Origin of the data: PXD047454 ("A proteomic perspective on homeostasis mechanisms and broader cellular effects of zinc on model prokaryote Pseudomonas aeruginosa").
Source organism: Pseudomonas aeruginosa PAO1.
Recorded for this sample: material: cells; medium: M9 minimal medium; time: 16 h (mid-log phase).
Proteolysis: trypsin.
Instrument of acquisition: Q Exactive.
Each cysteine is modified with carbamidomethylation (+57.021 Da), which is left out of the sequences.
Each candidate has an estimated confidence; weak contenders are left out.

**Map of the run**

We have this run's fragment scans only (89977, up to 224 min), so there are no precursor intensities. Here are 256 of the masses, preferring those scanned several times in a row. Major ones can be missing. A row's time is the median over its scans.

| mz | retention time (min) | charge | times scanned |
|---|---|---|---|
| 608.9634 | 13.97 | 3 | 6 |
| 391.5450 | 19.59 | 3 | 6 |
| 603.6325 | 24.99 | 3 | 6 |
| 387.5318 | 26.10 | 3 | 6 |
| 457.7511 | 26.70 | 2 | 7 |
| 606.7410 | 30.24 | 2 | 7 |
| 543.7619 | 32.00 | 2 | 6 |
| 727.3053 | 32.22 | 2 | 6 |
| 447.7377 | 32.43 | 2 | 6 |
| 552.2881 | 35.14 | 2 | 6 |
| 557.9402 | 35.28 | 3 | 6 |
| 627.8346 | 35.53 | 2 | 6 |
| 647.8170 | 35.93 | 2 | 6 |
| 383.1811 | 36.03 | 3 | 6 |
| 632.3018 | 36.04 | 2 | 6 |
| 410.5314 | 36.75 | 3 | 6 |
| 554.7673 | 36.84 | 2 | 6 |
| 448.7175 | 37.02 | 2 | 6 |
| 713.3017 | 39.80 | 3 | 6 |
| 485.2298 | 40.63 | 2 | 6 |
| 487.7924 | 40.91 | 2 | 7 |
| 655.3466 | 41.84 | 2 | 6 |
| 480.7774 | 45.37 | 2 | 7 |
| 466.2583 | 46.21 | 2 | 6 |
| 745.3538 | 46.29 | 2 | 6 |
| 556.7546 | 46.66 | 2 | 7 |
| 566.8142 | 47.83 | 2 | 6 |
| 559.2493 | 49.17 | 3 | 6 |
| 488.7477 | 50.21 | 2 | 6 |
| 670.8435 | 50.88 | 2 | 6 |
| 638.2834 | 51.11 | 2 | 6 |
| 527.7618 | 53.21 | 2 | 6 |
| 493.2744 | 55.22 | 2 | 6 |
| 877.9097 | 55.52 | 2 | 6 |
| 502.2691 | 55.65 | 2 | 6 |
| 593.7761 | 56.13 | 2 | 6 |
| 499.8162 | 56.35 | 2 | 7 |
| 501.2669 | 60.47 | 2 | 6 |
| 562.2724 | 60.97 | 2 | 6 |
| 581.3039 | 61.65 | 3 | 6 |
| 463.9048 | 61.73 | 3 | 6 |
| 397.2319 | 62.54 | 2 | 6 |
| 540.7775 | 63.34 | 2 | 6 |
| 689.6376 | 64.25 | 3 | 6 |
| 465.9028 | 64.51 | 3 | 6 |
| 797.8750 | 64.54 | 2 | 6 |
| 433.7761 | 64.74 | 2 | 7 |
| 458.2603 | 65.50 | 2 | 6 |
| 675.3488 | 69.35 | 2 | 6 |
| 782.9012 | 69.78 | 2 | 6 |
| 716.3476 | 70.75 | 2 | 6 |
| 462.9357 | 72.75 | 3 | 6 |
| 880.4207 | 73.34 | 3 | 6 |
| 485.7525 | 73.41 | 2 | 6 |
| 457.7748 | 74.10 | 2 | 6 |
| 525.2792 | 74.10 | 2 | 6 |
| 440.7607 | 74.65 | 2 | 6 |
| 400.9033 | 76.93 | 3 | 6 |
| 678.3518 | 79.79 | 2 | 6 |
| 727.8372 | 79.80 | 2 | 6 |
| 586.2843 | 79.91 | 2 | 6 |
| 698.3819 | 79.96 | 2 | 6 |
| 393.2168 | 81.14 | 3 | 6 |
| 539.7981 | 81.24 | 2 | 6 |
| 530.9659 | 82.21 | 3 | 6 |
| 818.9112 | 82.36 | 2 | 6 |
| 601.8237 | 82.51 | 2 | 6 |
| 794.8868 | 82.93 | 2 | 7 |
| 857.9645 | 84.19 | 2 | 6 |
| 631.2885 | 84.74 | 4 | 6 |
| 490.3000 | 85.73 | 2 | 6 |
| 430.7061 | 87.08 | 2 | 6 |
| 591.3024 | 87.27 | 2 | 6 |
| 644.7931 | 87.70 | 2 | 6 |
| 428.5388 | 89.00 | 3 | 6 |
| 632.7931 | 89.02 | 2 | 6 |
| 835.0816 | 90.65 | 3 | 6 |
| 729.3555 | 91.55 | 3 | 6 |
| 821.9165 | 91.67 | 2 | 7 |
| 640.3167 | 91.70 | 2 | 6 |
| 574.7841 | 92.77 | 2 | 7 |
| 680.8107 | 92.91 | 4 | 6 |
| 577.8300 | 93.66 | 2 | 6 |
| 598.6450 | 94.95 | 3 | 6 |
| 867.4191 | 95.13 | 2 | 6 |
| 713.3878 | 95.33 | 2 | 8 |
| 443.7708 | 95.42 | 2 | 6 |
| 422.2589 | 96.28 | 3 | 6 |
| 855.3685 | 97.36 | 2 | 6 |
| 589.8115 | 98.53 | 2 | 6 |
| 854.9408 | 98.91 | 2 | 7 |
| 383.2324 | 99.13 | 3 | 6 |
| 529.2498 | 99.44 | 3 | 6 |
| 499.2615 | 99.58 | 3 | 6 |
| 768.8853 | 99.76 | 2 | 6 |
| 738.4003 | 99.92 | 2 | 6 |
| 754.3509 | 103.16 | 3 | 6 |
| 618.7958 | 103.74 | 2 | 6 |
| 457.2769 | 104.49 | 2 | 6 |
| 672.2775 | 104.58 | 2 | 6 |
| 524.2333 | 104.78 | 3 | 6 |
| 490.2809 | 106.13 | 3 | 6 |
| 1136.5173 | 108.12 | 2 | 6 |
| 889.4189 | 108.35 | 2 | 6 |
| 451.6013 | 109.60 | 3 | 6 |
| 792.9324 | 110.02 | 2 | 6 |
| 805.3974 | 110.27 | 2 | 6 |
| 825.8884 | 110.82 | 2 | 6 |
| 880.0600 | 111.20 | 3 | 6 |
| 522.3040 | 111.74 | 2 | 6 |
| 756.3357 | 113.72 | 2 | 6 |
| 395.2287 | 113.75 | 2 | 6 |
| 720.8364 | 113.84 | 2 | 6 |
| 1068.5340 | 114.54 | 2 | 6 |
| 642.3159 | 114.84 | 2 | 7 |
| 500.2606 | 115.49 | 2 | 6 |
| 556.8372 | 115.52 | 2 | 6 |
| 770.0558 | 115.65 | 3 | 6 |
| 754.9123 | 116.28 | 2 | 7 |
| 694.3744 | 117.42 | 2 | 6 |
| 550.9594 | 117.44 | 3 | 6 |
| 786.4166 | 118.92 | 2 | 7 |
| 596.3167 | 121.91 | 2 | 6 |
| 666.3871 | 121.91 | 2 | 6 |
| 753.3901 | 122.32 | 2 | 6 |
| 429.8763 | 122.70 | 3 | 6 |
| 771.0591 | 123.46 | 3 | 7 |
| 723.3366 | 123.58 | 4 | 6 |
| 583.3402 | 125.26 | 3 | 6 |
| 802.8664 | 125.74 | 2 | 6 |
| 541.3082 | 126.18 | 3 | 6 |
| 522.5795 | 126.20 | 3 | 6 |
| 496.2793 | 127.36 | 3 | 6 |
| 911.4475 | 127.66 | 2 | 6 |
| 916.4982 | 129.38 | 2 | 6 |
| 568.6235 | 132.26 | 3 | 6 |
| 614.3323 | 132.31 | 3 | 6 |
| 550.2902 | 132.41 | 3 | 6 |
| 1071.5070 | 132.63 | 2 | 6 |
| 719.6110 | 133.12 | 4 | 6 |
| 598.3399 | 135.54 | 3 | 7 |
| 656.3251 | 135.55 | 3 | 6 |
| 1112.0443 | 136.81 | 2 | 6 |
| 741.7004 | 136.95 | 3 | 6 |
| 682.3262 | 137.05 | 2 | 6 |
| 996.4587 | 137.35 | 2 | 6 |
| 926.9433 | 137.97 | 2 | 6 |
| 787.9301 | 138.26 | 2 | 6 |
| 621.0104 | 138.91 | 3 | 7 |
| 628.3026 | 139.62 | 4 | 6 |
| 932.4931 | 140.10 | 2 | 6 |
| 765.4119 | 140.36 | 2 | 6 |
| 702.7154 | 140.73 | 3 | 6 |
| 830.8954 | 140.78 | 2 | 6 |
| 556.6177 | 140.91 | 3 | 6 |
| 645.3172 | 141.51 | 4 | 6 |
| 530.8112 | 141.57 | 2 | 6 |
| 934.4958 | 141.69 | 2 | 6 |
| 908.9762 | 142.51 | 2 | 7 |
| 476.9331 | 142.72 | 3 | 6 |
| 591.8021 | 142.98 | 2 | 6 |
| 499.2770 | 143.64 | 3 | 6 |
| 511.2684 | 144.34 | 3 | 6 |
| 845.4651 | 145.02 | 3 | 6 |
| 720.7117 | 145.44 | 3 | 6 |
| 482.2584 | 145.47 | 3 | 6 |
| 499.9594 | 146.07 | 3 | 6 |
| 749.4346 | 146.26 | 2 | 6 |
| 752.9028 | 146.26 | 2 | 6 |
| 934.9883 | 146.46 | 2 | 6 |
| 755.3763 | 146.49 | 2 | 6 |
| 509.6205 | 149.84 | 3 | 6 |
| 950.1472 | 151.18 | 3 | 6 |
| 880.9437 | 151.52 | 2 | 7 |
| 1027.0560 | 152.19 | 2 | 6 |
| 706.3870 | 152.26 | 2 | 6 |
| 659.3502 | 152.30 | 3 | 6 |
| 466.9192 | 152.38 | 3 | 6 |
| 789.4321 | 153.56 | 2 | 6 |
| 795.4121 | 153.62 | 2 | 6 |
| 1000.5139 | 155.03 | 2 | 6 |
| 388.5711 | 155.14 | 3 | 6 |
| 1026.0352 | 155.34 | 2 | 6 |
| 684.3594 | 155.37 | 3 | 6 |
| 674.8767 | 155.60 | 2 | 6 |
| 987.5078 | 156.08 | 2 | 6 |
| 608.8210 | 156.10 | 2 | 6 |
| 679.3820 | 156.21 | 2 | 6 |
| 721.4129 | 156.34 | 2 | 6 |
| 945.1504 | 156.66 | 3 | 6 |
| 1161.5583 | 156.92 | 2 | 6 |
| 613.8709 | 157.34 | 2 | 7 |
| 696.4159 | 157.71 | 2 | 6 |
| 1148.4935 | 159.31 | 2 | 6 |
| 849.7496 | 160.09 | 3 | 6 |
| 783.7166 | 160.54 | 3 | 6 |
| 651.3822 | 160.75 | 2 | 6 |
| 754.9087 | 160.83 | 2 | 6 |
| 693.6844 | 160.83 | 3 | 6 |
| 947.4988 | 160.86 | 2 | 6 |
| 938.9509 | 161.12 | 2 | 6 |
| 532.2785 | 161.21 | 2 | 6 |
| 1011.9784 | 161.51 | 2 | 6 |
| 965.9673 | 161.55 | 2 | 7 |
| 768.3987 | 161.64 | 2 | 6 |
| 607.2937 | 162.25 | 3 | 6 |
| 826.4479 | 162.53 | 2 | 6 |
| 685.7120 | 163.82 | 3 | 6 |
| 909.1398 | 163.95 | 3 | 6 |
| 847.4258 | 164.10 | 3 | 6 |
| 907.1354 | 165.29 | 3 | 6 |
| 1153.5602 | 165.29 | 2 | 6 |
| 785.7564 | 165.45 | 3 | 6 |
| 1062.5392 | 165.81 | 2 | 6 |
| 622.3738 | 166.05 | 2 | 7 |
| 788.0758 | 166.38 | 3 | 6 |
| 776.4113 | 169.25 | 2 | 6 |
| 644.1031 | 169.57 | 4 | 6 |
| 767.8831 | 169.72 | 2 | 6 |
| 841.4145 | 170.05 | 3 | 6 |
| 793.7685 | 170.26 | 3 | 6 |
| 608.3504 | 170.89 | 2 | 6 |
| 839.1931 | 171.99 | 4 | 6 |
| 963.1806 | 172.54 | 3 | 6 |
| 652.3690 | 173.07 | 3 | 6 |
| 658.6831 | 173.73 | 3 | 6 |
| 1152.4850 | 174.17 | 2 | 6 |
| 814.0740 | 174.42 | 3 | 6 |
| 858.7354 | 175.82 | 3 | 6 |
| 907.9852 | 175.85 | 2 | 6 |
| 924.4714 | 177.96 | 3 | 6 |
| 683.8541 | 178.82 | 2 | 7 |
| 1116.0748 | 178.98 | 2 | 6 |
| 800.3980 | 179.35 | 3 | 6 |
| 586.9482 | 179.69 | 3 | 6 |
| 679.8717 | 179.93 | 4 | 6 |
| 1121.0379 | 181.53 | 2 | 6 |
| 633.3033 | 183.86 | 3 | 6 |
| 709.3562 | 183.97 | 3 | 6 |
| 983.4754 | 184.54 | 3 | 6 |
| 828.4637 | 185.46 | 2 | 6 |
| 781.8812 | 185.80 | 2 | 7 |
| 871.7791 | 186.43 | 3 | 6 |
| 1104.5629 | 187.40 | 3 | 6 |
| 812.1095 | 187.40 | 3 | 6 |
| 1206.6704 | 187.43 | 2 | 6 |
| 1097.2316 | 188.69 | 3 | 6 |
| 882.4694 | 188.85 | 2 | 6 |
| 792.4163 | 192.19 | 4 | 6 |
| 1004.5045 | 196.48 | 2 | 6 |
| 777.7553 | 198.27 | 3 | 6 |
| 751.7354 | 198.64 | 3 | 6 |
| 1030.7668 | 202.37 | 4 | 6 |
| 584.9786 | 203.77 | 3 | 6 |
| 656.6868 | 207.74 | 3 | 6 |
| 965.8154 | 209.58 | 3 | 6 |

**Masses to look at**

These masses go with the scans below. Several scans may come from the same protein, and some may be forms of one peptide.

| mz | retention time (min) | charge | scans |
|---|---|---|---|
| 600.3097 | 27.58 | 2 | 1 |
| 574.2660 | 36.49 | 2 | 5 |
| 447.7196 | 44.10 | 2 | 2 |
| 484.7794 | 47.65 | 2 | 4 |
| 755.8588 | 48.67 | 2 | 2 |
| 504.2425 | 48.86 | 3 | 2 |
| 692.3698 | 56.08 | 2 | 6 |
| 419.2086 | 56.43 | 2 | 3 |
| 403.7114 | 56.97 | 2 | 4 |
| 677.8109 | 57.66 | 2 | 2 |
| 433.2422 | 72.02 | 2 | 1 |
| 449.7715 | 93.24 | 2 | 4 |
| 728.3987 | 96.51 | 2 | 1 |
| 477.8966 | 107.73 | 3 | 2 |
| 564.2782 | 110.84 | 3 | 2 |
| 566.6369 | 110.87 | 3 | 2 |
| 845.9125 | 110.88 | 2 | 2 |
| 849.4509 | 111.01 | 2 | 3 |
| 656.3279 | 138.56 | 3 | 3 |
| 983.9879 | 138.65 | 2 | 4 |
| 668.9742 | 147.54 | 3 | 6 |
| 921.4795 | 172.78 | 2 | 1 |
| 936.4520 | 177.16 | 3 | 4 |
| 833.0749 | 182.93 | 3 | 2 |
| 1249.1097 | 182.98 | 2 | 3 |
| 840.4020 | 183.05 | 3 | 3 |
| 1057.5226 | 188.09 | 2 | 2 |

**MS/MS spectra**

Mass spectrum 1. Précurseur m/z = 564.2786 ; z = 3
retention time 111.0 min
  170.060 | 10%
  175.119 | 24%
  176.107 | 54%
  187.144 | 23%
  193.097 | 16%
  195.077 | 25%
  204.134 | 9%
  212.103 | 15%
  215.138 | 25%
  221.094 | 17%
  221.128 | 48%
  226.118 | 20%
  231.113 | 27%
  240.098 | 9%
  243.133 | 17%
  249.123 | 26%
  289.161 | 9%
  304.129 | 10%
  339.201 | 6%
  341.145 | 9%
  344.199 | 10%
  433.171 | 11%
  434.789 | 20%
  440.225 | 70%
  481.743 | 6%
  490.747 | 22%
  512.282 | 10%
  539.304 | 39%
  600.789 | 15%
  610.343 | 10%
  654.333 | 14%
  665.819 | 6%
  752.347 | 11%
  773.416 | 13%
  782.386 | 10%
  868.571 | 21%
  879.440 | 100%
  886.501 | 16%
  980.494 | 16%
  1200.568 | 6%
Proposed peptide: FTLEGYTPQDHLNR (prob. 99%)
Source protein: Esterase EstA (estA, O33407)
Fragment annotation: 175.119 y1, 289.161 y2, 539.304 y4, 654.333 y5, 782.386 y6, 879.440 y7, 440.225 y7^2, 980.494 y8, 490.747 y8^2, 1200.568 y10, 600.789 y10^2, 249.123 b2, 481.743 y8-H2O^2, 231.113 b2-H2O, 344.199 b3-H2O, 221.128 a2, 187.144 internal TL-CO, 193.097 internal GY-CO, 215.138 internal TL, 221.094 internal GY, 226.118 internal PQ, 243.133 internal LE, 341.145 internal PQD

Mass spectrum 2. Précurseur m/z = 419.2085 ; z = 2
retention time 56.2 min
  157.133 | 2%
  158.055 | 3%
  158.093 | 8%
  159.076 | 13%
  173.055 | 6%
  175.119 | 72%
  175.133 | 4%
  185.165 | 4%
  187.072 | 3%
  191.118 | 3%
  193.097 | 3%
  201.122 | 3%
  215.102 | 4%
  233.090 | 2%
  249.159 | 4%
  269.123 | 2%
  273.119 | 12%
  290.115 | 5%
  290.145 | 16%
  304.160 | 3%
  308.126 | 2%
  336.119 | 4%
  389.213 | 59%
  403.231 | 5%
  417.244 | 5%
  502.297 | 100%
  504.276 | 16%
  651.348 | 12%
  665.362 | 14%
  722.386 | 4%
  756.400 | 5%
Proposed peptide: DGYLVDR (prob. 99%)
Source protein: Esterase EstA (estA, O33407)
Fragment annotation: 175.119 y1, 290.145 y2, 389.213 y3, 502.297 y4, 665.362 y5, 722.386 y6, 173.055 b2, 336.119 b3, 158.093 y1-NH3, 273.119 y2-NH3, 308.126 a3, 215.102 internal VD

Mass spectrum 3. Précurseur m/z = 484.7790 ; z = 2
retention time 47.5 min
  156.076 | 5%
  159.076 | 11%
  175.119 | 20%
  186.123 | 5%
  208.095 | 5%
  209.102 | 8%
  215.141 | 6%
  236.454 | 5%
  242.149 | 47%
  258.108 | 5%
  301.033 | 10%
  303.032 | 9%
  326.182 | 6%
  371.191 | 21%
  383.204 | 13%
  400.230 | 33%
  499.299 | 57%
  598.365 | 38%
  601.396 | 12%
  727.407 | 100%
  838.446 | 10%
Proposed peptide: LQEVVGPAR (prob. 99%)
Source protein: Peptidase M48 domain-containing protein (PA5047, Q9HUD2)
Fragment annotation: 175.119 y1, 400.230 y4, 499.299 y5, 598.365 y6, 727.407 y7, 242.149 b2, 371.191 b3, 326.182 y3-NH3, 383.204 y4-NH3, 838.446 y8-NH3, 258.108 internal QE

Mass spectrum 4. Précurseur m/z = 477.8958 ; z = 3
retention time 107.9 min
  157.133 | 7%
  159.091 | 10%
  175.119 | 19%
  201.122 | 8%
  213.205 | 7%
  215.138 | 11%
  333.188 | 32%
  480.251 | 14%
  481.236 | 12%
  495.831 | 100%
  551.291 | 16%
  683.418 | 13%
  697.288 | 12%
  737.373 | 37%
Proposed peptide: GDTNGHLWAFSAR (prob. 90%)
Source protein: Esterase EstA (estA, O33407)
Fragment annotation: 175.119 y1, 333.188 y3, 551.291 y5, 737.373 y6, 159.091 Imm-W

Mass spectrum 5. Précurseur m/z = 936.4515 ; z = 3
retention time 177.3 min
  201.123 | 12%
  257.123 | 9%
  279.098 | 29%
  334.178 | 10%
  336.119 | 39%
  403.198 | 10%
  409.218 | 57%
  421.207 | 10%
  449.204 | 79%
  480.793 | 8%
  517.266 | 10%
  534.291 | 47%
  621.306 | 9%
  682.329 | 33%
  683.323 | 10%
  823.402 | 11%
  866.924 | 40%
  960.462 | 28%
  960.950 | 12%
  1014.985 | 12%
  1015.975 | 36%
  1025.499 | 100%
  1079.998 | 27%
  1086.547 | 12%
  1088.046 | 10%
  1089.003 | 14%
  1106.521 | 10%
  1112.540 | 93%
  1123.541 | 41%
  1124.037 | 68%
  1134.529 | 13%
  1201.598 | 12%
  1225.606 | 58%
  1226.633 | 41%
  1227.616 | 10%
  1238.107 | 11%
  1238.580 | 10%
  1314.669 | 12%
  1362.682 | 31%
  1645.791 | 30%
Proposed peptide: LGYDIAQQADSPWHLSPFVSADYAR (prob. 90%)
Source protein: Esterase EstA (estA, O33407)
Fragment annotation: 409.218 y3, 1025.499 y9, 1112.540 y10, 1225.606 y11, 1362.682 y12, 1645.791 y14, 823.402 y14^2, 866.924 y15^2, 1123.541 y20^2, 334.178 b3, 449.204 b4, 960.462 b9, 1014.985 y18-H2O^2, 421.207 a4, 201.123 internal LS, 257.123 internal QQ, 279.098 internal YD, 336.119 internal GYD, 1124.037 y20^2 isotope

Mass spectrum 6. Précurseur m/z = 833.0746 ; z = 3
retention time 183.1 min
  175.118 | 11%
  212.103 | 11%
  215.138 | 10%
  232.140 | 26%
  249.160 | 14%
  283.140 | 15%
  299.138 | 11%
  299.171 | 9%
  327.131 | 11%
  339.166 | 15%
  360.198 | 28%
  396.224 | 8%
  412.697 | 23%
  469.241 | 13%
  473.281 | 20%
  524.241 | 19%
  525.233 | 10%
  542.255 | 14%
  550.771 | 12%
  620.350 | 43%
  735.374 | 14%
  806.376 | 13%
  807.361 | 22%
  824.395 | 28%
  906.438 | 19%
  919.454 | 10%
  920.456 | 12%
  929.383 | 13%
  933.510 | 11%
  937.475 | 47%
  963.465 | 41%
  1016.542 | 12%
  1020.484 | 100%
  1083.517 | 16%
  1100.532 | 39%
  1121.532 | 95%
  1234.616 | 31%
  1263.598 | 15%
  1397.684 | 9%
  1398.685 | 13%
Proposed peptide: QGLGADPNALYYITGGGNDFLQGR (prob. 99%)
Source protein: Esterase EstA (estA, O33407)
Fragment annotation: 175.118 y1, 232.140 y2, 360.198 y3, 473.281 y4, 620.350 y5, 735.374 y6, 906.438 y8, 963.465 y9, 1020.484 y10, 1121.532 y11, 1234.616 y12, 1397.684 y13, 299.171 b3, 542.255 b6, 824.395 b9, 937.475 b10, 1100.532 b11, 1263.598 b12, 339.166 b4-NH3, 524.241 b6-H2O, 525.233 b6-NH3, 806.376 b9-H2O, 807.361 b9-NH3, 919.454 b10-H2O, 920.456 b10-NH3, 1083.517 b11-NH3, 212.103 internal PN, 215.138 internal IT, 283.140 internal PNA, 299.138 internal YY-CO, 327.131 internal YY, 396.224 internal PNAL, 1398.685 y13 isotope

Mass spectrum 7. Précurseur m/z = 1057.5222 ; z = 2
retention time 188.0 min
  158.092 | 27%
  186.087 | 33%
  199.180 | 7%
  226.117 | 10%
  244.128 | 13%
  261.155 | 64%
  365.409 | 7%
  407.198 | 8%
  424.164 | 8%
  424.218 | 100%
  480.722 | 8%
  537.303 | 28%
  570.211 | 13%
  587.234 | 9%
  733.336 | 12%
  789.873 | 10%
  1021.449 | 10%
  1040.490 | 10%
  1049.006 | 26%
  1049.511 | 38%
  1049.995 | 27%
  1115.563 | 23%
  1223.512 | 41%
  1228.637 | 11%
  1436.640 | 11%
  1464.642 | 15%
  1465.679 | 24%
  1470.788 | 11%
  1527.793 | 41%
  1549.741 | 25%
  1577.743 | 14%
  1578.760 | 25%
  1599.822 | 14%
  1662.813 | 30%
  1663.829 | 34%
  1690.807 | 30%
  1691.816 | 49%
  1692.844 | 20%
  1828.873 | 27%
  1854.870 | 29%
Proposed peptide: none found

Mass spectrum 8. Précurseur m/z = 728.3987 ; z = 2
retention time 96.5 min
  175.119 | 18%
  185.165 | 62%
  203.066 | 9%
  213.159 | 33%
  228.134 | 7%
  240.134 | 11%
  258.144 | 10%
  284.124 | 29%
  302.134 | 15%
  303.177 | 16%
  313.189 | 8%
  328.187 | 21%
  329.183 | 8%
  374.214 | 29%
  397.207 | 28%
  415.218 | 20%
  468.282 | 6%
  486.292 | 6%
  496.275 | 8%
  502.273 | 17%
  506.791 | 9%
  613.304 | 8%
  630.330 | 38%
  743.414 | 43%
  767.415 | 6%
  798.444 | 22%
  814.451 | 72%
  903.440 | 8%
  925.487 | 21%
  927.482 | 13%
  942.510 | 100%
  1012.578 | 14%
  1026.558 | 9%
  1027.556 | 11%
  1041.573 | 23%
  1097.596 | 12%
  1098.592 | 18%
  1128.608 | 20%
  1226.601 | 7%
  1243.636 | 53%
Proposed peptide: LVDSVQALQQAGAR (prob. 99%)
Source protein: Esterase EstA (estA, O33407)
Fragment annotation: 175.119 y1, 303.177 y3, 374.214 y4, 502.273 y5, 630.330 y6, 743.414 y7, 814.451 y8, 942.510 y9, 1041.573 y10, 1128.608 y11, 1243.636 y12, 213.159 b2, 328.187 b3, 415.218 b4, 613.304 y6-NH3, 925.487 y9-NH3, 1226.601 y12-NH3, 397.207 b4-H2O, 496.275 b5-H2O, 185.165 a2, 203.066 internal DS, 228.134 internal VQ, 284.124 internal VDS-H2O, 302.134 internal VDS, 313.189 internal QAL

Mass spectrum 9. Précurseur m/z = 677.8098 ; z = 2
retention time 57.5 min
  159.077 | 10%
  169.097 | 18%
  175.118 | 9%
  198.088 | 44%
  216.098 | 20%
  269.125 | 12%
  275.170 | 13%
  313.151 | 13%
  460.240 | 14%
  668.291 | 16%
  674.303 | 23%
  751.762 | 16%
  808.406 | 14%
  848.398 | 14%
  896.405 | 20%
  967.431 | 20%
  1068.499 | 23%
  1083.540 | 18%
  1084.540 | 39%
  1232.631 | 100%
Proposed peptide: GASATALDYDDQK (prob. 99%)
Source protein: Esterase EstA (estA, O33407)
Fragment annotation: 275.170 y2, 668.291 y5, 896.405 y7, 967.431 y8, 1068.499 y9, 216.098 b3, 198.088 b3-H2O, 269.125 b4-H2O

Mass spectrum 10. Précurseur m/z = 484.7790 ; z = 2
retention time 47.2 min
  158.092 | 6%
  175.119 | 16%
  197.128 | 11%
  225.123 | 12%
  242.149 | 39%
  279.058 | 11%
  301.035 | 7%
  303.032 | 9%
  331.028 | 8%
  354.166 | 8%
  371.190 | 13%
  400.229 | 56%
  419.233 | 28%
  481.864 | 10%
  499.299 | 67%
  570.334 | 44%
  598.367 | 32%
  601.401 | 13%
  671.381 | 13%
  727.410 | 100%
Same precursor as scan 3 and at about the same time. Recurring here: scan 3's b2, b3, y1, y4, y5, y6 and y7.
Proposed peptide: LQEVVGPAR (prob. 99%)
Source protein: Peptidase M48 domain-containing protein (PA5047, Q9HUD2)
Fragment annotation: 175.119 y1, 400.229 y4, 499.299 y5, 598.367 y6, 727.410 y7, 242.149 b2, 371.190 b3, 158.092 y1-NH3, 419.233 y8-H2O^2, 225.123 b2-NH3, 354.166 b3-NH3

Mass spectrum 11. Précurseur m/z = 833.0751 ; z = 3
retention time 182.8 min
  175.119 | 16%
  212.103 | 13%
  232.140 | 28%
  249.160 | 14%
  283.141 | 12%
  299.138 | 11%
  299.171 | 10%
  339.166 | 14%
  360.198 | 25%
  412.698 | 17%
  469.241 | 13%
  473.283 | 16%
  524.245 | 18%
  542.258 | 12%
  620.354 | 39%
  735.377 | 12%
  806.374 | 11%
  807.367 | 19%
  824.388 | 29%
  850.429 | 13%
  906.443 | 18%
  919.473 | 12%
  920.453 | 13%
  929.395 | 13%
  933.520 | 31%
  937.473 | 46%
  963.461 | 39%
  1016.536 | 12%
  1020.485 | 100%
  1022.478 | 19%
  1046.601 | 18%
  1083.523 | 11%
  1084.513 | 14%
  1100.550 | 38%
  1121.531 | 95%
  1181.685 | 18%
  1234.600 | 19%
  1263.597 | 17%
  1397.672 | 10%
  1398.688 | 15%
Same precursor as scan 6 and at about the same time. Shared peaks include scan 6's y4, y5, y6, y8, y9, y10, y11 and y13.
Proposed peptide: QGLGADPNALYYITGGGNDFLQGR (prob. 99%)
Source protein: Esterase EstA (estA, O33407)
Fragment annotation: 175.119 y1, 232.140 y2, 360.198 y3, 473.283 y4, 620.354 y5, 735.377 y6, 906.443 y8, 963.461 y9, 1020.485 y10, 1121.531 y11, 1397.672 y13, 299.171 b3, 542.258 b6, 824.388 b9, 937.473 b10, 1263.597 b12, 339.166 b4-NH3, 524.245 b6-H2O, 806.374 b9-H2O, 807.367 b9-NH3, 920.453 b10-NH3, 212.103 internal PN, 283.141 internal PNA, 1398.688 y13 isotope

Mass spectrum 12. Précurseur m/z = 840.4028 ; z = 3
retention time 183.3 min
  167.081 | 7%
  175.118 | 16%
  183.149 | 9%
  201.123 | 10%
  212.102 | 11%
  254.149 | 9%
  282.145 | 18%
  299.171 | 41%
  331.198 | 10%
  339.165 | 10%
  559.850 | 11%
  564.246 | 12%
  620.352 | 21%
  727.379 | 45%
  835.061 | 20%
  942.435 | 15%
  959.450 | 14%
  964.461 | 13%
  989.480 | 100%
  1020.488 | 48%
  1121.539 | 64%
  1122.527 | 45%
Proposed peptide: QGLGADPNALYYITGGGNDFLQGR with a sodium ion in place of a proton (+21.982 Da); the site is not settled (prob. 40%)
Source protein: Esterase EstA (estA, O33407), if the peptide is right
Fragment annotation: 175.118 y1, 620.352 y5, 1020.488 y10, 1121.539 y11, 299.171 b3, 564.246 b6, 959.450 b10, 1122.527 b11, 282.145 b3-NH3, 339.165 b4-NH3, 942.435 b10-NH3, 212.102 internal PN

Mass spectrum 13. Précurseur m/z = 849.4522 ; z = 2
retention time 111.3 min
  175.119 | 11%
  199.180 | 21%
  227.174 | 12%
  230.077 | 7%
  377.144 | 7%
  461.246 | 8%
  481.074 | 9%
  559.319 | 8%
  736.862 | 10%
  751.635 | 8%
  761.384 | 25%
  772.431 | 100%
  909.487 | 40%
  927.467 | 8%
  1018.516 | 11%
Proposed peptide: LLFNDSVHPTITGQR (prob. 90%)
Source protein: Esterase EstA (estA, O33407)
Fragment annotation: 175.119 y1, 461.246 y4, 772.431 y7, 909.487 y8, 227.174 b2, 199.180 a2, 230.077 internal ND, 377.144 internal FND

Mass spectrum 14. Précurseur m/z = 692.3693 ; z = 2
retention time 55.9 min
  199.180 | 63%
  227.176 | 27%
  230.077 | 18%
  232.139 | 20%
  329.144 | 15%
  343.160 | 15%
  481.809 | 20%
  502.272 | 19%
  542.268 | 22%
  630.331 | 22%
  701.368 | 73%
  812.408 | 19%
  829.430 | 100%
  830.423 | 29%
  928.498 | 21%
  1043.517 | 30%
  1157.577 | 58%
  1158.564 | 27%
Proposed peptide: ILNDVQAQQAAGR (prob. 99%)
Source protein: Esterase EstA (estA, O33407)
Fragment annotation: 232.139 y2, 502.272 y5, 630.331 y6, 701.368 y7, 829.430 y8, 928.498 y9, 1043.517 y10, 1157.577 y11, 227.176 b2, 812.408 y8-NH3, 199.180 a2, 230.077 internal ND, 329.144 internal NDV, 343.160 internal LND

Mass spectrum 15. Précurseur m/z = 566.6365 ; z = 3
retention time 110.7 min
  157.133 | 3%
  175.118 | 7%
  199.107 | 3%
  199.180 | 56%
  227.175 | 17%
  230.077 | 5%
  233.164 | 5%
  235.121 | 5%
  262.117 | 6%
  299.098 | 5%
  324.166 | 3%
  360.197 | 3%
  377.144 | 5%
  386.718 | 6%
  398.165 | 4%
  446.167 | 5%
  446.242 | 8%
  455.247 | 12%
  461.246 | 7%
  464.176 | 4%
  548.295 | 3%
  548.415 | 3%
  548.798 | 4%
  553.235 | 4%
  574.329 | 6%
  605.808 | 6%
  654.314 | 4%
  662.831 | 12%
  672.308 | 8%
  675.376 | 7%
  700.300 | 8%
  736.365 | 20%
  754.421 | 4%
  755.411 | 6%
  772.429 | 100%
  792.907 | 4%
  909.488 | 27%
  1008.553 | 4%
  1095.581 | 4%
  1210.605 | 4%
The same neutral mass as scan 13, at another charge. Recurring here: that scan's b2, y1, y4, y7 and y8.
Proposed peptide: LLFNDSVHPTITGQR (prob. 99%)
Source protein: Esterase EstA (estA, O33407)
Fragment annotation: 175.118 y1, 360.197 y3, 461.246 y4, 574.329 y5, 675.376 y6, 772.429 y7, 386.718 y7^2, 909.488 y8, 455.247 y8^2, 1008.553 y9, 1095.581 y10, 548.295 y10^2, 1210.605 y11, 605.808 y11^2, 662.831 y12^2, 736.365 y13^2, 792.907 y14^2, 227.175 b2, 754.421 y7-H2O, 446.242 y8-H2O^2, 654.314 y12-NH3^2, 199.180 a2, 199.107 internal PT, 230.077 internal ND, 262.117 internal FN, 324.166 internal SVH, 377.144 internal FND, 464.176 internal FNDS, 548.798 y10^2 isotope

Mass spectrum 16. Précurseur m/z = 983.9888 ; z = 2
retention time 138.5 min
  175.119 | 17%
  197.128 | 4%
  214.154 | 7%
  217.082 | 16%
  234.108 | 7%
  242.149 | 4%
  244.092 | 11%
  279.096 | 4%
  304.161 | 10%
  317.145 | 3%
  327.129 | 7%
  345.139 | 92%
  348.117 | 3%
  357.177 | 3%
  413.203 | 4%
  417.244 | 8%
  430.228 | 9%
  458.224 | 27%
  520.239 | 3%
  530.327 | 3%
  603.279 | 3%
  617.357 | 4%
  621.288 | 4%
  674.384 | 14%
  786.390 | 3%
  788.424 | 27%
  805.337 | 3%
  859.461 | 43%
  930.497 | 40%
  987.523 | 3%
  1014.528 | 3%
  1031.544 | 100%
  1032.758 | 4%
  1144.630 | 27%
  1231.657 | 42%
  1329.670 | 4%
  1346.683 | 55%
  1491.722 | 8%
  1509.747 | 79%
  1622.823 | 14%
Proposed peptide: TDQIYDSITAANGSLIER (prob. 99%)
Source protein: Esterase EstA (estA, O33407)
Fragment annotation: 175.119 y1, 304.161 y2, 417.244 y3, 530.327 y4, 617.357 y5, 674.384 y6, 788.424 y7, 859.461 y8, 930.497 y9, 1031.544 y10, 1144.630 y11, 1231.657 y12, 1346.683 y13, 1509.747 y14, 1622.823 y15, 217.082 b2, 345.139 b3, 458.224 b4, 621.288 b5, 1014.528 y10-NH3, 1329.670 y13-NH3, 327.129 b3-H2O, 603.279 b5-H2O, 805.337 b7-H2O, 317.145 a3, 430.228 a4, 214.154 internal QI-CO, 242.149 internal QI, 244.092 internal DQ, 279.096 internal YD, 357.177 internal DQI, 520.239 internal DQIY

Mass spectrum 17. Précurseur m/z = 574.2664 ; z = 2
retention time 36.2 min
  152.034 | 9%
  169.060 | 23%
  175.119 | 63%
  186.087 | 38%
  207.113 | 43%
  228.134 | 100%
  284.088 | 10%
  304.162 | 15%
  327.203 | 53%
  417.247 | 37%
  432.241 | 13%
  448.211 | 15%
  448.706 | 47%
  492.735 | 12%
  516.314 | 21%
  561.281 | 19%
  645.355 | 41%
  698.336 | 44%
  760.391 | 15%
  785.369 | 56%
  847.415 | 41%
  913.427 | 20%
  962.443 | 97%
Proposed peptide: GQDSDEVIER (prob. 99%)
Source protein: Guanylate kinase (gmk, Q9HTM2)
Fragment annotation: 175.119 y1, 304.162 y2, 417.247 y3, 516.314 y4, 645.355 y5, 760.391 y6, 847.415 y7, 962.443 y8, 186.087 b2, 169.060 b2-NH3, 284.088 b3-NH3
Likely interfering peptide: YAQSHEWAR, charge 2, m/z 574.27; its peaks: 561.281 y4, 698.336 y5, 785.369 y6, 913.427 y7

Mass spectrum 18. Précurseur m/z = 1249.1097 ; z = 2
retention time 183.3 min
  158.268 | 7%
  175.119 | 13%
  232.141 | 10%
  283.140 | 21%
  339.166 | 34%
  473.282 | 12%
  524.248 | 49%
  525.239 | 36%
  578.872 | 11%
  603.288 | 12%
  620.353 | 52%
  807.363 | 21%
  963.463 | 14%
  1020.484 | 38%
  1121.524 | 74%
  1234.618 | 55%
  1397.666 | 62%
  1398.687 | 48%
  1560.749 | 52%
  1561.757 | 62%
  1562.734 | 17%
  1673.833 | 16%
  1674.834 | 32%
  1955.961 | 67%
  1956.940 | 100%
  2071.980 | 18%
The same neutral mass as scan 11, in a different charge state and at about the same time. Recurring here: that scan's y1, y2, y4, y5, y9, y10, y11 and y13.
Proposed peptide: QGLGADPNALYYITGGGNDFLQGR (prob. 99%)
Source protein: Esterase EstA (estA, O33407)
Fragment annotation: 175.119 y1, 232.141 y2, 473.282 y4, 620.353 y5, 963.463 y9, 1020.484 y10, 1121.524 y11, 1234.618 y12, 1397.666 y13, 1560.749 y14, 1673.833 y15, 1955.961 y18, 339.166 b4-NH3, 524.248 b6-H2O, 807.363 b9-NH3, 283.140 internal PNA, 1561.757 y14 isotope

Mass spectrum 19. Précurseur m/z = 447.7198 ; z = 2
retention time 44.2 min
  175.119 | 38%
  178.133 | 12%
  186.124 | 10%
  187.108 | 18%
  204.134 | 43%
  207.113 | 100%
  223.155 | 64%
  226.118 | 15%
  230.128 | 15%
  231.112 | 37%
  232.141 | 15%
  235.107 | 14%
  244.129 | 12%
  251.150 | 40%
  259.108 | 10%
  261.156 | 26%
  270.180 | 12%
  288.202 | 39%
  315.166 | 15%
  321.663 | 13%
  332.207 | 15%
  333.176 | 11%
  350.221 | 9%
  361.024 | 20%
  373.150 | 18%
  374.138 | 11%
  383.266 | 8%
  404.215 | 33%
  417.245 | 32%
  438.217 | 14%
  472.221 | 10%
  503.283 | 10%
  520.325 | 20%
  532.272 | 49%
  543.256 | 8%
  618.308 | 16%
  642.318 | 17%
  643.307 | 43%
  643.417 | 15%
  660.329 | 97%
Proposed peptide: AYQDELR (prob. 99%)
Source protein: Esterase EstA (estA, O33407)
Fragment annotation: 175.119 y1, 288.202 y2, 417.245 y3, 532.272 y4, 660.329 y5, 235.107 b2, 642.318 y5-H2O, 643.307 y5-NH3, 321.663 y5-H2O^2, 207.113 a2

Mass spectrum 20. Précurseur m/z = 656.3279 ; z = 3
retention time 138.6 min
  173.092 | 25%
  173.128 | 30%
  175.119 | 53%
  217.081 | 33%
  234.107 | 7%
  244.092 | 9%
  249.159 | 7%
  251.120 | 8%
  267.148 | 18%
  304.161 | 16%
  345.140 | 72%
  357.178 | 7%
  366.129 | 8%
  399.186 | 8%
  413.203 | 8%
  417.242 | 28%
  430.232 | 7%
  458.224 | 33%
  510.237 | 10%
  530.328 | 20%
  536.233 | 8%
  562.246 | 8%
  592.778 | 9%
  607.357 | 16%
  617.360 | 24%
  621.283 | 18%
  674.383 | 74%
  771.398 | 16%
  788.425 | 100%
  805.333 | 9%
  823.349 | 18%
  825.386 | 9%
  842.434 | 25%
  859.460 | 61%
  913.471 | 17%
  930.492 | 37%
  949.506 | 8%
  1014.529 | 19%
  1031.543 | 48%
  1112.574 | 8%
Same neutral mass as scan 16, at another charge and at about the same time. Recurring here: that scan's y3, y4, y5, y6, y7, y8, y9 and y10.
Proposed peptide: TDQIYDSITAANGSLIER (prob. 99%)
Source protein: Esterase EstA (estA, O33407)
Fragment annotation: 175.119 y1, 304.161 y2, 417.242 y3, 530.328 y4, 617.360 y5, 674.383 y6, 788.425 y7, 859.460 y8, 430.232 y8^2, 930.492 y9, 1031.543 y10, 217.081 b2, 345.140 b3, 458.224 b4, 621.283 b5, 823.349 b7, 771.398 y7-NH3, 842.434 y8-NH3, 913.471 y9-NH3, 1014.529 y10-NH3, 805.333 b7-H2O, 173.092 internal TA, 244.092 internal DQ, 357.178 internal DQI, 366.129 internal YDS

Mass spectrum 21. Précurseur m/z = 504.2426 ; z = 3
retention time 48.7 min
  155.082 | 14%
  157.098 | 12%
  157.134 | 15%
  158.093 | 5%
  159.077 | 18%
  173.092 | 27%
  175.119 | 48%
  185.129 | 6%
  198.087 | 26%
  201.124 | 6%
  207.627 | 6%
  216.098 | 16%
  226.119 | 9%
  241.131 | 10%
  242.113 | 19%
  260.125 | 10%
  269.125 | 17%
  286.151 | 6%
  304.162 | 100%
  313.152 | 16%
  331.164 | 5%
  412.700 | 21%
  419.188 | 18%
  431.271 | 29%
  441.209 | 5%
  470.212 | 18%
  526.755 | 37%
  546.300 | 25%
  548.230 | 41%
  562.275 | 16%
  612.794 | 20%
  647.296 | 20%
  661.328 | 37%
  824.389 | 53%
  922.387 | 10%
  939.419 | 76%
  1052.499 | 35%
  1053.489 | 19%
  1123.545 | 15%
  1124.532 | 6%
Relative to scan 9, this peptide measures about 156.10 Da heavier. Shared peaks include that scan's b3. Shifted by that mass: that scan's y2 to 431.271 (y3 here), y5 to 824.389 (y6 here), y7 to 1052.499 (y8 here), y8 to 1123.545 (y9 here).
Proposed peptide: GASATALDYDDQKR (prob. 99%)
Source protein: Esterase EstA (estA, O33407)
Fragment annotation: 175.119 y1, 431.271 y3, 546.300 y4, 661.328 y5, 331.164 y5^2, 824.389 y6, 412.700 y6^2, 939.419 y7, 470.212 y7^2, 1052.499 y8, 526.755 y8^2, 1123.545 y9, 562.275 y9^2, 612.794 y10^2, 216.098 b3, 158.093 y1-NH3, 207.627 y3-NH3^2, 922.387 y7-NH3, 198.087 b3-H2O, 269.125 b4-H2O, 441.209 b6-H2O, 155.082 internal AT-H2O, 157.134 internal AL-CO, 159.077 internal AS, 173.092 internal AT, 185.129 internal AL, 242.113 internal SAT-H2O, 260.125 internal SAT

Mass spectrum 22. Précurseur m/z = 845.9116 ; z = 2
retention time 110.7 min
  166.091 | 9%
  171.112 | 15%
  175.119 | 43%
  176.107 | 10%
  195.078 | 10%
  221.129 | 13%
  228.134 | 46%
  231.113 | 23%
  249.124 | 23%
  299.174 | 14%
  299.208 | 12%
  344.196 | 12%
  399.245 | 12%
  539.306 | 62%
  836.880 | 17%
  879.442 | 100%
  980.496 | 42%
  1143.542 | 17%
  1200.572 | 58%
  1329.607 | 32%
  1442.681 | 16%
The same neutral mass as scan 1, in a different charge state and at about the same time. The peaks in common include scan 1's b2, y1, y4, y7, y8 and y10.
Proposed peptide: FTLEGYTPQDHLNR (prob. 99%)
Source protein: Esterase EstA (estA, O33407)
Fragment annotation: 175.119 y1, 539.306 y4, 879.442 y7, 980.496 y8, 1143.542 y9, 1200.572 y10, 1329.607 y11, 1442.681 y12, 249.124 b2, 231.113 b2-H2O, 344.196 b3-H2O, 221.129 a2, 228.134 internal LN

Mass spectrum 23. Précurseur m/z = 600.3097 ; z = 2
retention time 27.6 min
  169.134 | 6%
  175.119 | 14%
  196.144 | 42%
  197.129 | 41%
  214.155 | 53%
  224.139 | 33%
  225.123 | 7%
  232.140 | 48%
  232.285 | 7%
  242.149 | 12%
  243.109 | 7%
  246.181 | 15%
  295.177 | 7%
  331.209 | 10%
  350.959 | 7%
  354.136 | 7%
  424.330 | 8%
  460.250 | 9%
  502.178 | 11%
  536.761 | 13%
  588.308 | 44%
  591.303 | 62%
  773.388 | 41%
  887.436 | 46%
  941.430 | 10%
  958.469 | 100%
Proposed peptide: QLANGQQEVGR (prob. 99%)
Source protein: Peptidase M48 domain-containing protein (PA5047, Q9HUD2)
Fragment annotation: 175.119 y1, 232.140 y2, 331.209 y3, 460.250 y4, 588.308 y5, 773.388 y7, 887.436 y8, 958.469 y9, 242.149 b2, 224.139 b2-H2O, 225.123 b2-NH3, 295.177 b3-H2O, 214.155 a2, 591.303 precursor-H2O^2, 243.109 internal ANG

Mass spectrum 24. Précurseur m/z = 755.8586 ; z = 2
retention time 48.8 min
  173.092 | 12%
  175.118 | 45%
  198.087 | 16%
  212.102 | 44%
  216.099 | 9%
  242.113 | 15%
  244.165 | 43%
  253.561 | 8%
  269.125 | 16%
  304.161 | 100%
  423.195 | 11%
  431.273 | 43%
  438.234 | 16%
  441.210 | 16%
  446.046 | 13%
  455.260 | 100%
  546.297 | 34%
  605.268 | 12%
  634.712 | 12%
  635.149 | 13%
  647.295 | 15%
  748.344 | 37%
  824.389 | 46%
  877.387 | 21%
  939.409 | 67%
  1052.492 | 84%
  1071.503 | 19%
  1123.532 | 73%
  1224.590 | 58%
The same neutral mass as scan 21, in a different charge state and at about the same time. Shared peaks include that scan's b3, y1, y3, y4, y6, y7, y8 and y9.
Proposed peptide: GASATALDYDDQKR (prob. 99%)
Source protein: Esterase EstA (estA, O33407)
Fragment annotation: 175.118 y1, 431.273 y3, 546.297 y4, 824.389 y6, 939.409 y7, 1052.492 y8, 1123.532 y9, 1224.590 y10, 216.099 b3, 198.087 b3-H2O, 269.125 b4-H2O, 441.210 b6-H2O, 173.092 internal AT

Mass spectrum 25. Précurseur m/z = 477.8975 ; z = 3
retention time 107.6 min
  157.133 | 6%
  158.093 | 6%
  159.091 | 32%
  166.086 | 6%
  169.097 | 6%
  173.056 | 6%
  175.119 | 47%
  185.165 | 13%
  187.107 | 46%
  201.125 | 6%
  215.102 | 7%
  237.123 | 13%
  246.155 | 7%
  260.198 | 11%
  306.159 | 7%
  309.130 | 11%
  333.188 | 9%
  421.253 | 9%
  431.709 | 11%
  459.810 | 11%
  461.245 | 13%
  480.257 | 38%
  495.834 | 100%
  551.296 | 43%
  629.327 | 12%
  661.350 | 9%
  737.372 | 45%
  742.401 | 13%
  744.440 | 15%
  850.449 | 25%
The same precursor as scan 4 and at about the same time. Shared peaks include that scan's y1, y3, y5 and y6.
Proposed peptide: GDTNGHLWAFSAR (prob. 99%)
Source protein: Esterase EstA (estA, O33407)
Fragment annotation: 175.119 y1, 246.155 y2, 333.188 y3, 480.257 y4, 551.296 y5, 737.372 y6, 850.449 y7, 173.056 b2, 158.093 y1-NH3, 309.130 internal NGH, 159.091 Imm-W

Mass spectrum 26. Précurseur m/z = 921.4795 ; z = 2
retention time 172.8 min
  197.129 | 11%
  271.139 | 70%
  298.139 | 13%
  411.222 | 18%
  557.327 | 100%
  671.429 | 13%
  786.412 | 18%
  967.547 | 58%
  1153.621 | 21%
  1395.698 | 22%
Proposed peptide: AAQVGFDWPEALPVVDK (prob. 90%)
Source protein: Nucleoside triphosphate pyrophosphohydrolase (PA0935, Q9I523)
Fragment annotation: 557.327 y5, 967.547 y9, 1153.621 y10, 786.412 y14^2, 271.139 b3, 197.129 internal PV, 298.139 internal PEA, 411.222 internal PEAL

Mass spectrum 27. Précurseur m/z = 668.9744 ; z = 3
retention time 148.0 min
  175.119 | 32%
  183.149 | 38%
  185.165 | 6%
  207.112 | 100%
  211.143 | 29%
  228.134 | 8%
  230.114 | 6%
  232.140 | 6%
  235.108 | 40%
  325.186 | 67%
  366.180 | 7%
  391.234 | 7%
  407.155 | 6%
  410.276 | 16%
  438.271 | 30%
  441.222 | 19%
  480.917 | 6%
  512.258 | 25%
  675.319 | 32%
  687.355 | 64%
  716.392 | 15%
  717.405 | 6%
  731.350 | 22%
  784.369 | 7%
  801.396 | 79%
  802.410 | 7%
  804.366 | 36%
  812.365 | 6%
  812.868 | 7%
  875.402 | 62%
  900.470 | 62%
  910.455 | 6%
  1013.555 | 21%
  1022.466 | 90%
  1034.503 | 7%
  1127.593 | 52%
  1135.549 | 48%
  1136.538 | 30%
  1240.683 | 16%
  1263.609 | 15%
Proposed peptide: YAFGSDTQLFAEYAHER (prob. 99%)
Source protein: Esterase EstA (estA, O33407)
Fragment annotation: 175.119 y1, 441.222 y3, 512.258 y4, 675.319 y5, 804.366 y6, 875.402 y7, 1022.466 y8, 1135.549 y9, 1263.609 y10, 812.365 y14^2, 235.108 b2, 207.112 a2, 230.114 internal TQ, 407.155 internal FGSD, 812.868 y14^2 isotope

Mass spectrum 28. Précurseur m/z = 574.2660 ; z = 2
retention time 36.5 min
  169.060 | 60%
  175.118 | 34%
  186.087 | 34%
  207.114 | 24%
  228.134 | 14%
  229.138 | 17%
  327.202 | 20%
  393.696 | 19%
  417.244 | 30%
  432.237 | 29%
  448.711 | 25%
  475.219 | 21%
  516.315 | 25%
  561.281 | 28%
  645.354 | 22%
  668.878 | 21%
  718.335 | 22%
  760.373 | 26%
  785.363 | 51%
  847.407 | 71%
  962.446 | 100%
Same precursor as scan 17 and at about the same time. Shared peaks include that scan's b2, y1, y3, y4, y5, y7 and y8.
Proposed peptide: GQDSDEVIER (prob. 99%)
Source protein: Guanylate kinase (gmk, Q9HTM2)
Fragment annotation: 175.118 y1, 417.244 y3, 516.315 y4, 645.354 y5, 760.373 y6, 847.407 y7, 962.446 y8, 186.087 b2, 169.060 b2-NH3

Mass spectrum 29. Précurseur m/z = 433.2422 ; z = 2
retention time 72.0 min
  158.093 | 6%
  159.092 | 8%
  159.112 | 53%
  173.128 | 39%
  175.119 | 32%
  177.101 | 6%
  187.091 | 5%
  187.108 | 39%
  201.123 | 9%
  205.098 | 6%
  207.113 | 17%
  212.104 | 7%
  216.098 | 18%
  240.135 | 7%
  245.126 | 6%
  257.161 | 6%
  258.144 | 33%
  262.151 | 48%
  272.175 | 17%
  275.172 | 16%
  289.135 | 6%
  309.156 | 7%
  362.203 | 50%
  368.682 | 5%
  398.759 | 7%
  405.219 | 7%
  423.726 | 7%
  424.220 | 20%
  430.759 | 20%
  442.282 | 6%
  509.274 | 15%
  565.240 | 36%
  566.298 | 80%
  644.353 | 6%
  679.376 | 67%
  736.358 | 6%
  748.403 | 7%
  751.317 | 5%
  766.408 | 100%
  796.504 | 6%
Proposed peptide: VSLGFSQK (prob. 99%)
Source protein: Esterase EstA (estA, O33407)
Fragment annotation: 275.172 y2, 362.203 y3, 509.274 y4, 566.298 y5, 679.376 y6, 766.408 y7, 187.108 b2, 257.161 y2-H2O, 258.144 y2-NH3, 748.403 y7-H2O, 159.112 a2, 173.128 internal SL-CO, 177.101 internal GF-CO, 201.123 internal SL, 205.098 internal GF, 216.098 internal SQ

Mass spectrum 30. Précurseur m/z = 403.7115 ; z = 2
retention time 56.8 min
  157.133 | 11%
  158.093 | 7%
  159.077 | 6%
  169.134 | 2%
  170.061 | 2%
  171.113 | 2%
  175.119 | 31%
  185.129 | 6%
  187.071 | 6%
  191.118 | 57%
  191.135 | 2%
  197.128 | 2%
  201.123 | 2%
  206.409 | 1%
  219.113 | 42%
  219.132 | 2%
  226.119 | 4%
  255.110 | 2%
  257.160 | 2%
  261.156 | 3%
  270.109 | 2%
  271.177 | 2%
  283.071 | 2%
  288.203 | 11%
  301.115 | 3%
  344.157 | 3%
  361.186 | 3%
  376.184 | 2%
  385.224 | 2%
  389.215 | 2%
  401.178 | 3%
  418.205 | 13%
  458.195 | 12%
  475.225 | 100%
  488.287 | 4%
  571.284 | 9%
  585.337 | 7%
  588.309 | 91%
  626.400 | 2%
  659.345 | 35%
Proposed peptide: FALGGGER (prob. 99%)
Source protein: Esterase EstA (estA, O33407)
Fragment annotation: 175.119 y1, 361.186 y3, 418.205 y4, 475.225 y5, 588.309 y6, 659.345 y7, 219.113 b2, 389.215 b4, 158.093 y1-NH3, 344.157 y3-NH3, 401.178 y4-NH3, 458.195 y5-NH3, 571.284 y6-NH3, 191.118 a2, 157.133 internal AL-CO, 159.077 internal GE-CO, 171.113 internal LG, 185.129 internal AL, 187.071 internal GE, 301.115 internal GGGE

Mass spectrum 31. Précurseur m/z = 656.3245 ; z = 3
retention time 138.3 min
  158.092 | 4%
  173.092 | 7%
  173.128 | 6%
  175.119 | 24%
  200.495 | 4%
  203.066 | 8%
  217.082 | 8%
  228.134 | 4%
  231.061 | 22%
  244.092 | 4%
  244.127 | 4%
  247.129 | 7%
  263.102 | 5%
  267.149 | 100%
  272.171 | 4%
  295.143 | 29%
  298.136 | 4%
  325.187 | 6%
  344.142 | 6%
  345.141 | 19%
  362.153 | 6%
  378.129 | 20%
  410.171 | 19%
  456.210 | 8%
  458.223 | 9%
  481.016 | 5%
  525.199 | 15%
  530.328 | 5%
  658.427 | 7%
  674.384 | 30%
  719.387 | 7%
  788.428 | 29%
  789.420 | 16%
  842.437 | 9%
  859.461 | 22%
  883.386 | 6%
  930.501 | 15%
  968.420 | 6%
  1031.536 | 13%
The same precursor as scan 20 and at about the same time. Recurring here: scan 20's b4, y1, y4, y6, y7, y8, y9 and y10.
Proposed peptide: TDQIYDSITAANGSLIER (prob. 90%)
Source protein: Esterase EstA (estA, O33407)
Fragment annotation: 175.119 y1, 530.328 y4, 674.384 y6, 788.428 y7, 859.461 y8, 930.501 y9, 1031.536 y10, 217.082 b2, 345.141 b3, 458.223 b4, 158.092 y1-NH3, 842.437 y8-NH3, 244.127 internal TAA

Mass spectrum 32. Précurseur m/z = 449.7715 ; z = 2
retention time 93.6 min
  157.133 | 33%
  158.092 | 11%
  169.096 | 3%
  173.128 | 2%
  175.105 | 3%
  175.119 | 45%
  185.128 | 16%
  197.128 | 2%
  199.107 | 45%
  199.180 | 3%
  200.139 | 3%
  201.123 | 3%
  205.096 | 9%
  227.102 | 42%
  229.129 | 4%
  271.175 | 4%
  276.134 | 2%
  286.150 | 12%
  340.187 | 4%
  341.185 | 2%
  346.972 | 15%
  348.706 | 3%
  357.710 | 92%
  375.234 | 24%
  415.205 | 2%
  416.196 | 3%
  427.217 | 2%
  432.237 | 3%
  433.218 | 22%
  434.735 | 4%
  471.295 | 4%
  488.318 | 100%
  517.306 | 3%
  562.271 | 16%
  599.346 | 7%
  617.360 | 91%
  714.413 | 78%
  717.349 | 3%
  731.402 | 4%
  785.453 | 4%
Proposed peptide: LAPELSLR (prob. 99%)
Source protein: Esterase EstA (estA, O33407)
Fragment annotation: 175.119 y1, 375.234 y3, 488.318 y4, 617.360 y5, 714.413 y6, 357.710 y6^2, 785.453 y7, 185.128 b2, 158.092 y1-NH3, 271.175 y2-NH3, 471.295 y4-NH3, 599.346 y5-H2O, 348.706 y6-H2O^2, 157.133 a2, 169.096 internal AP, 173.128 internal LS-CO, 199.107 internal PE-CO, 201.123 internal LS, 227.102 internal PE, 340.187 internal PEL, 427.217 internal PELS

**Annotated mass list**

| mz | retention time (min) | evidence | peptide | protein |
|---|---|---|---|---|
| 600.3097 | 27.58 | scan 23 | QLANGQQEVGR | Peptidase M48 domain-containing protein (Q9HUD2) |
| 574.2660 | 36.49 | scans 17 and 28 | GQDSDEVIER | gmk |
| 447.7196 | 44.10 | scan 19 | AYQDELR | estA |
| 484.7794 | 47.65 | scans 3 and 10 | LQEVVGPAR | Peptidase M48 domain-containing protein (Q9HUD2) |
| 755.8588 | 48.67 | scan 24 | GASATALDYDDQKR | estA |
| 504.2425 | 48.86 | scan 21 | GASATALDYDDQKR | estA |
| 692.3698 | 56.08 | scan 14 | ILNDVQAQQAAGR | estA |
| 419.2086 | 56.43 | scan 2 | DGYLVDR | estA |
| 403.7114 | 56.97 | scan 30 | FALGGGER | estA |
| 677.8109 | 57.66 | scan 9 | GASATALDYDDQK | estA |
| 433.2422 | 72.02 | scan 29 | VSLGFSQK | estA |
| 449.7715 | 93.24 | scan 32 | LAPELSLR | estA |
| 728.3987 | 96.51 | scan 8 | LVDSVQALQQAGAR | estA |
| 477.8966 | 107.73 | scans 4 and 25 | GDTNGHLWAFSAR | estA |
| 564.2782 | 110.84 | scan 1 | FTLEGYTPQDHLNR | estA |
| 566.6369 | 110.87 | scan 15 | LLFNDSVHPTITGQR | estA |
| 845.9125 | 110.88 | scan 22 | FTLEGYTPQDHLNR | estA |
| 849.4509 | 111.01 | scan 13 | LLFNDSVHPTITGQR | estA |
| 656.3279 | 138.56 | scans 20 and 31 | TDQIYDSITAANGSLIER | estA |
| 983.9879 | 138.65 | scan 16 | TDQIYDSITAANGSLIER | estA |
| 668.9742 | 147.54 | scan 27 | YAFGSDTQLFAEYAHER | estA |
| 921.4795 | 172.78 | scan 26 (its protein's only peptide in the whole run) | AAQVGFDWPEALPVVDK | Nucleoside triphosphate pyrophosphohydrolase (Q9I523) (rests on one peptide) |
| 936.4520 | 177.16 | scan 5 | LGYDIAQQADSPWHLSPFVSADYAR | estA |
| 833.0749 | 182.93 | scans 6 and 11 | QGLGADPNALYYITGGGNDFLQGR | estA |
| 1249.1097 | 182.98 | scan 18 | QGLGADPNALYYITGGGNDFLQGR | estA |
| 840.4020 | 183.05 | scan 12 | QGLGADPNALYYITGGGNDFLQGR with a sodium ion in place of a proton (+21.982 Da); the site is not settled (only a guess) | estA, if the peptide is right |
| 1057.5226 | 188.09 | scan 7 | not assigned | - |

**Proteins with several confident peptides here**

- Scans 1, 2, 4, 5, 6, 8, 9, 11, 13, 14, 15, 16, 18, 19, 20, 21, 22, 24, 25, 27, 29, 30, 31 and 32: 16 peptides of Esterase EstA (estA, O33407). These scans cover residues 119-136, 145-151, 154-204, 306-320, 349-355, 472-479, 483-520, 530-543, 556-572 and 593-622 of its 646 residues. Scan 12 may belong here too.
- Scans 3, 10 and 23: 2 peptides of Peptidase M48 domain-containing protein (PA5047, Q9HUD2). These scans cover residues 246-265 of its 479 residues.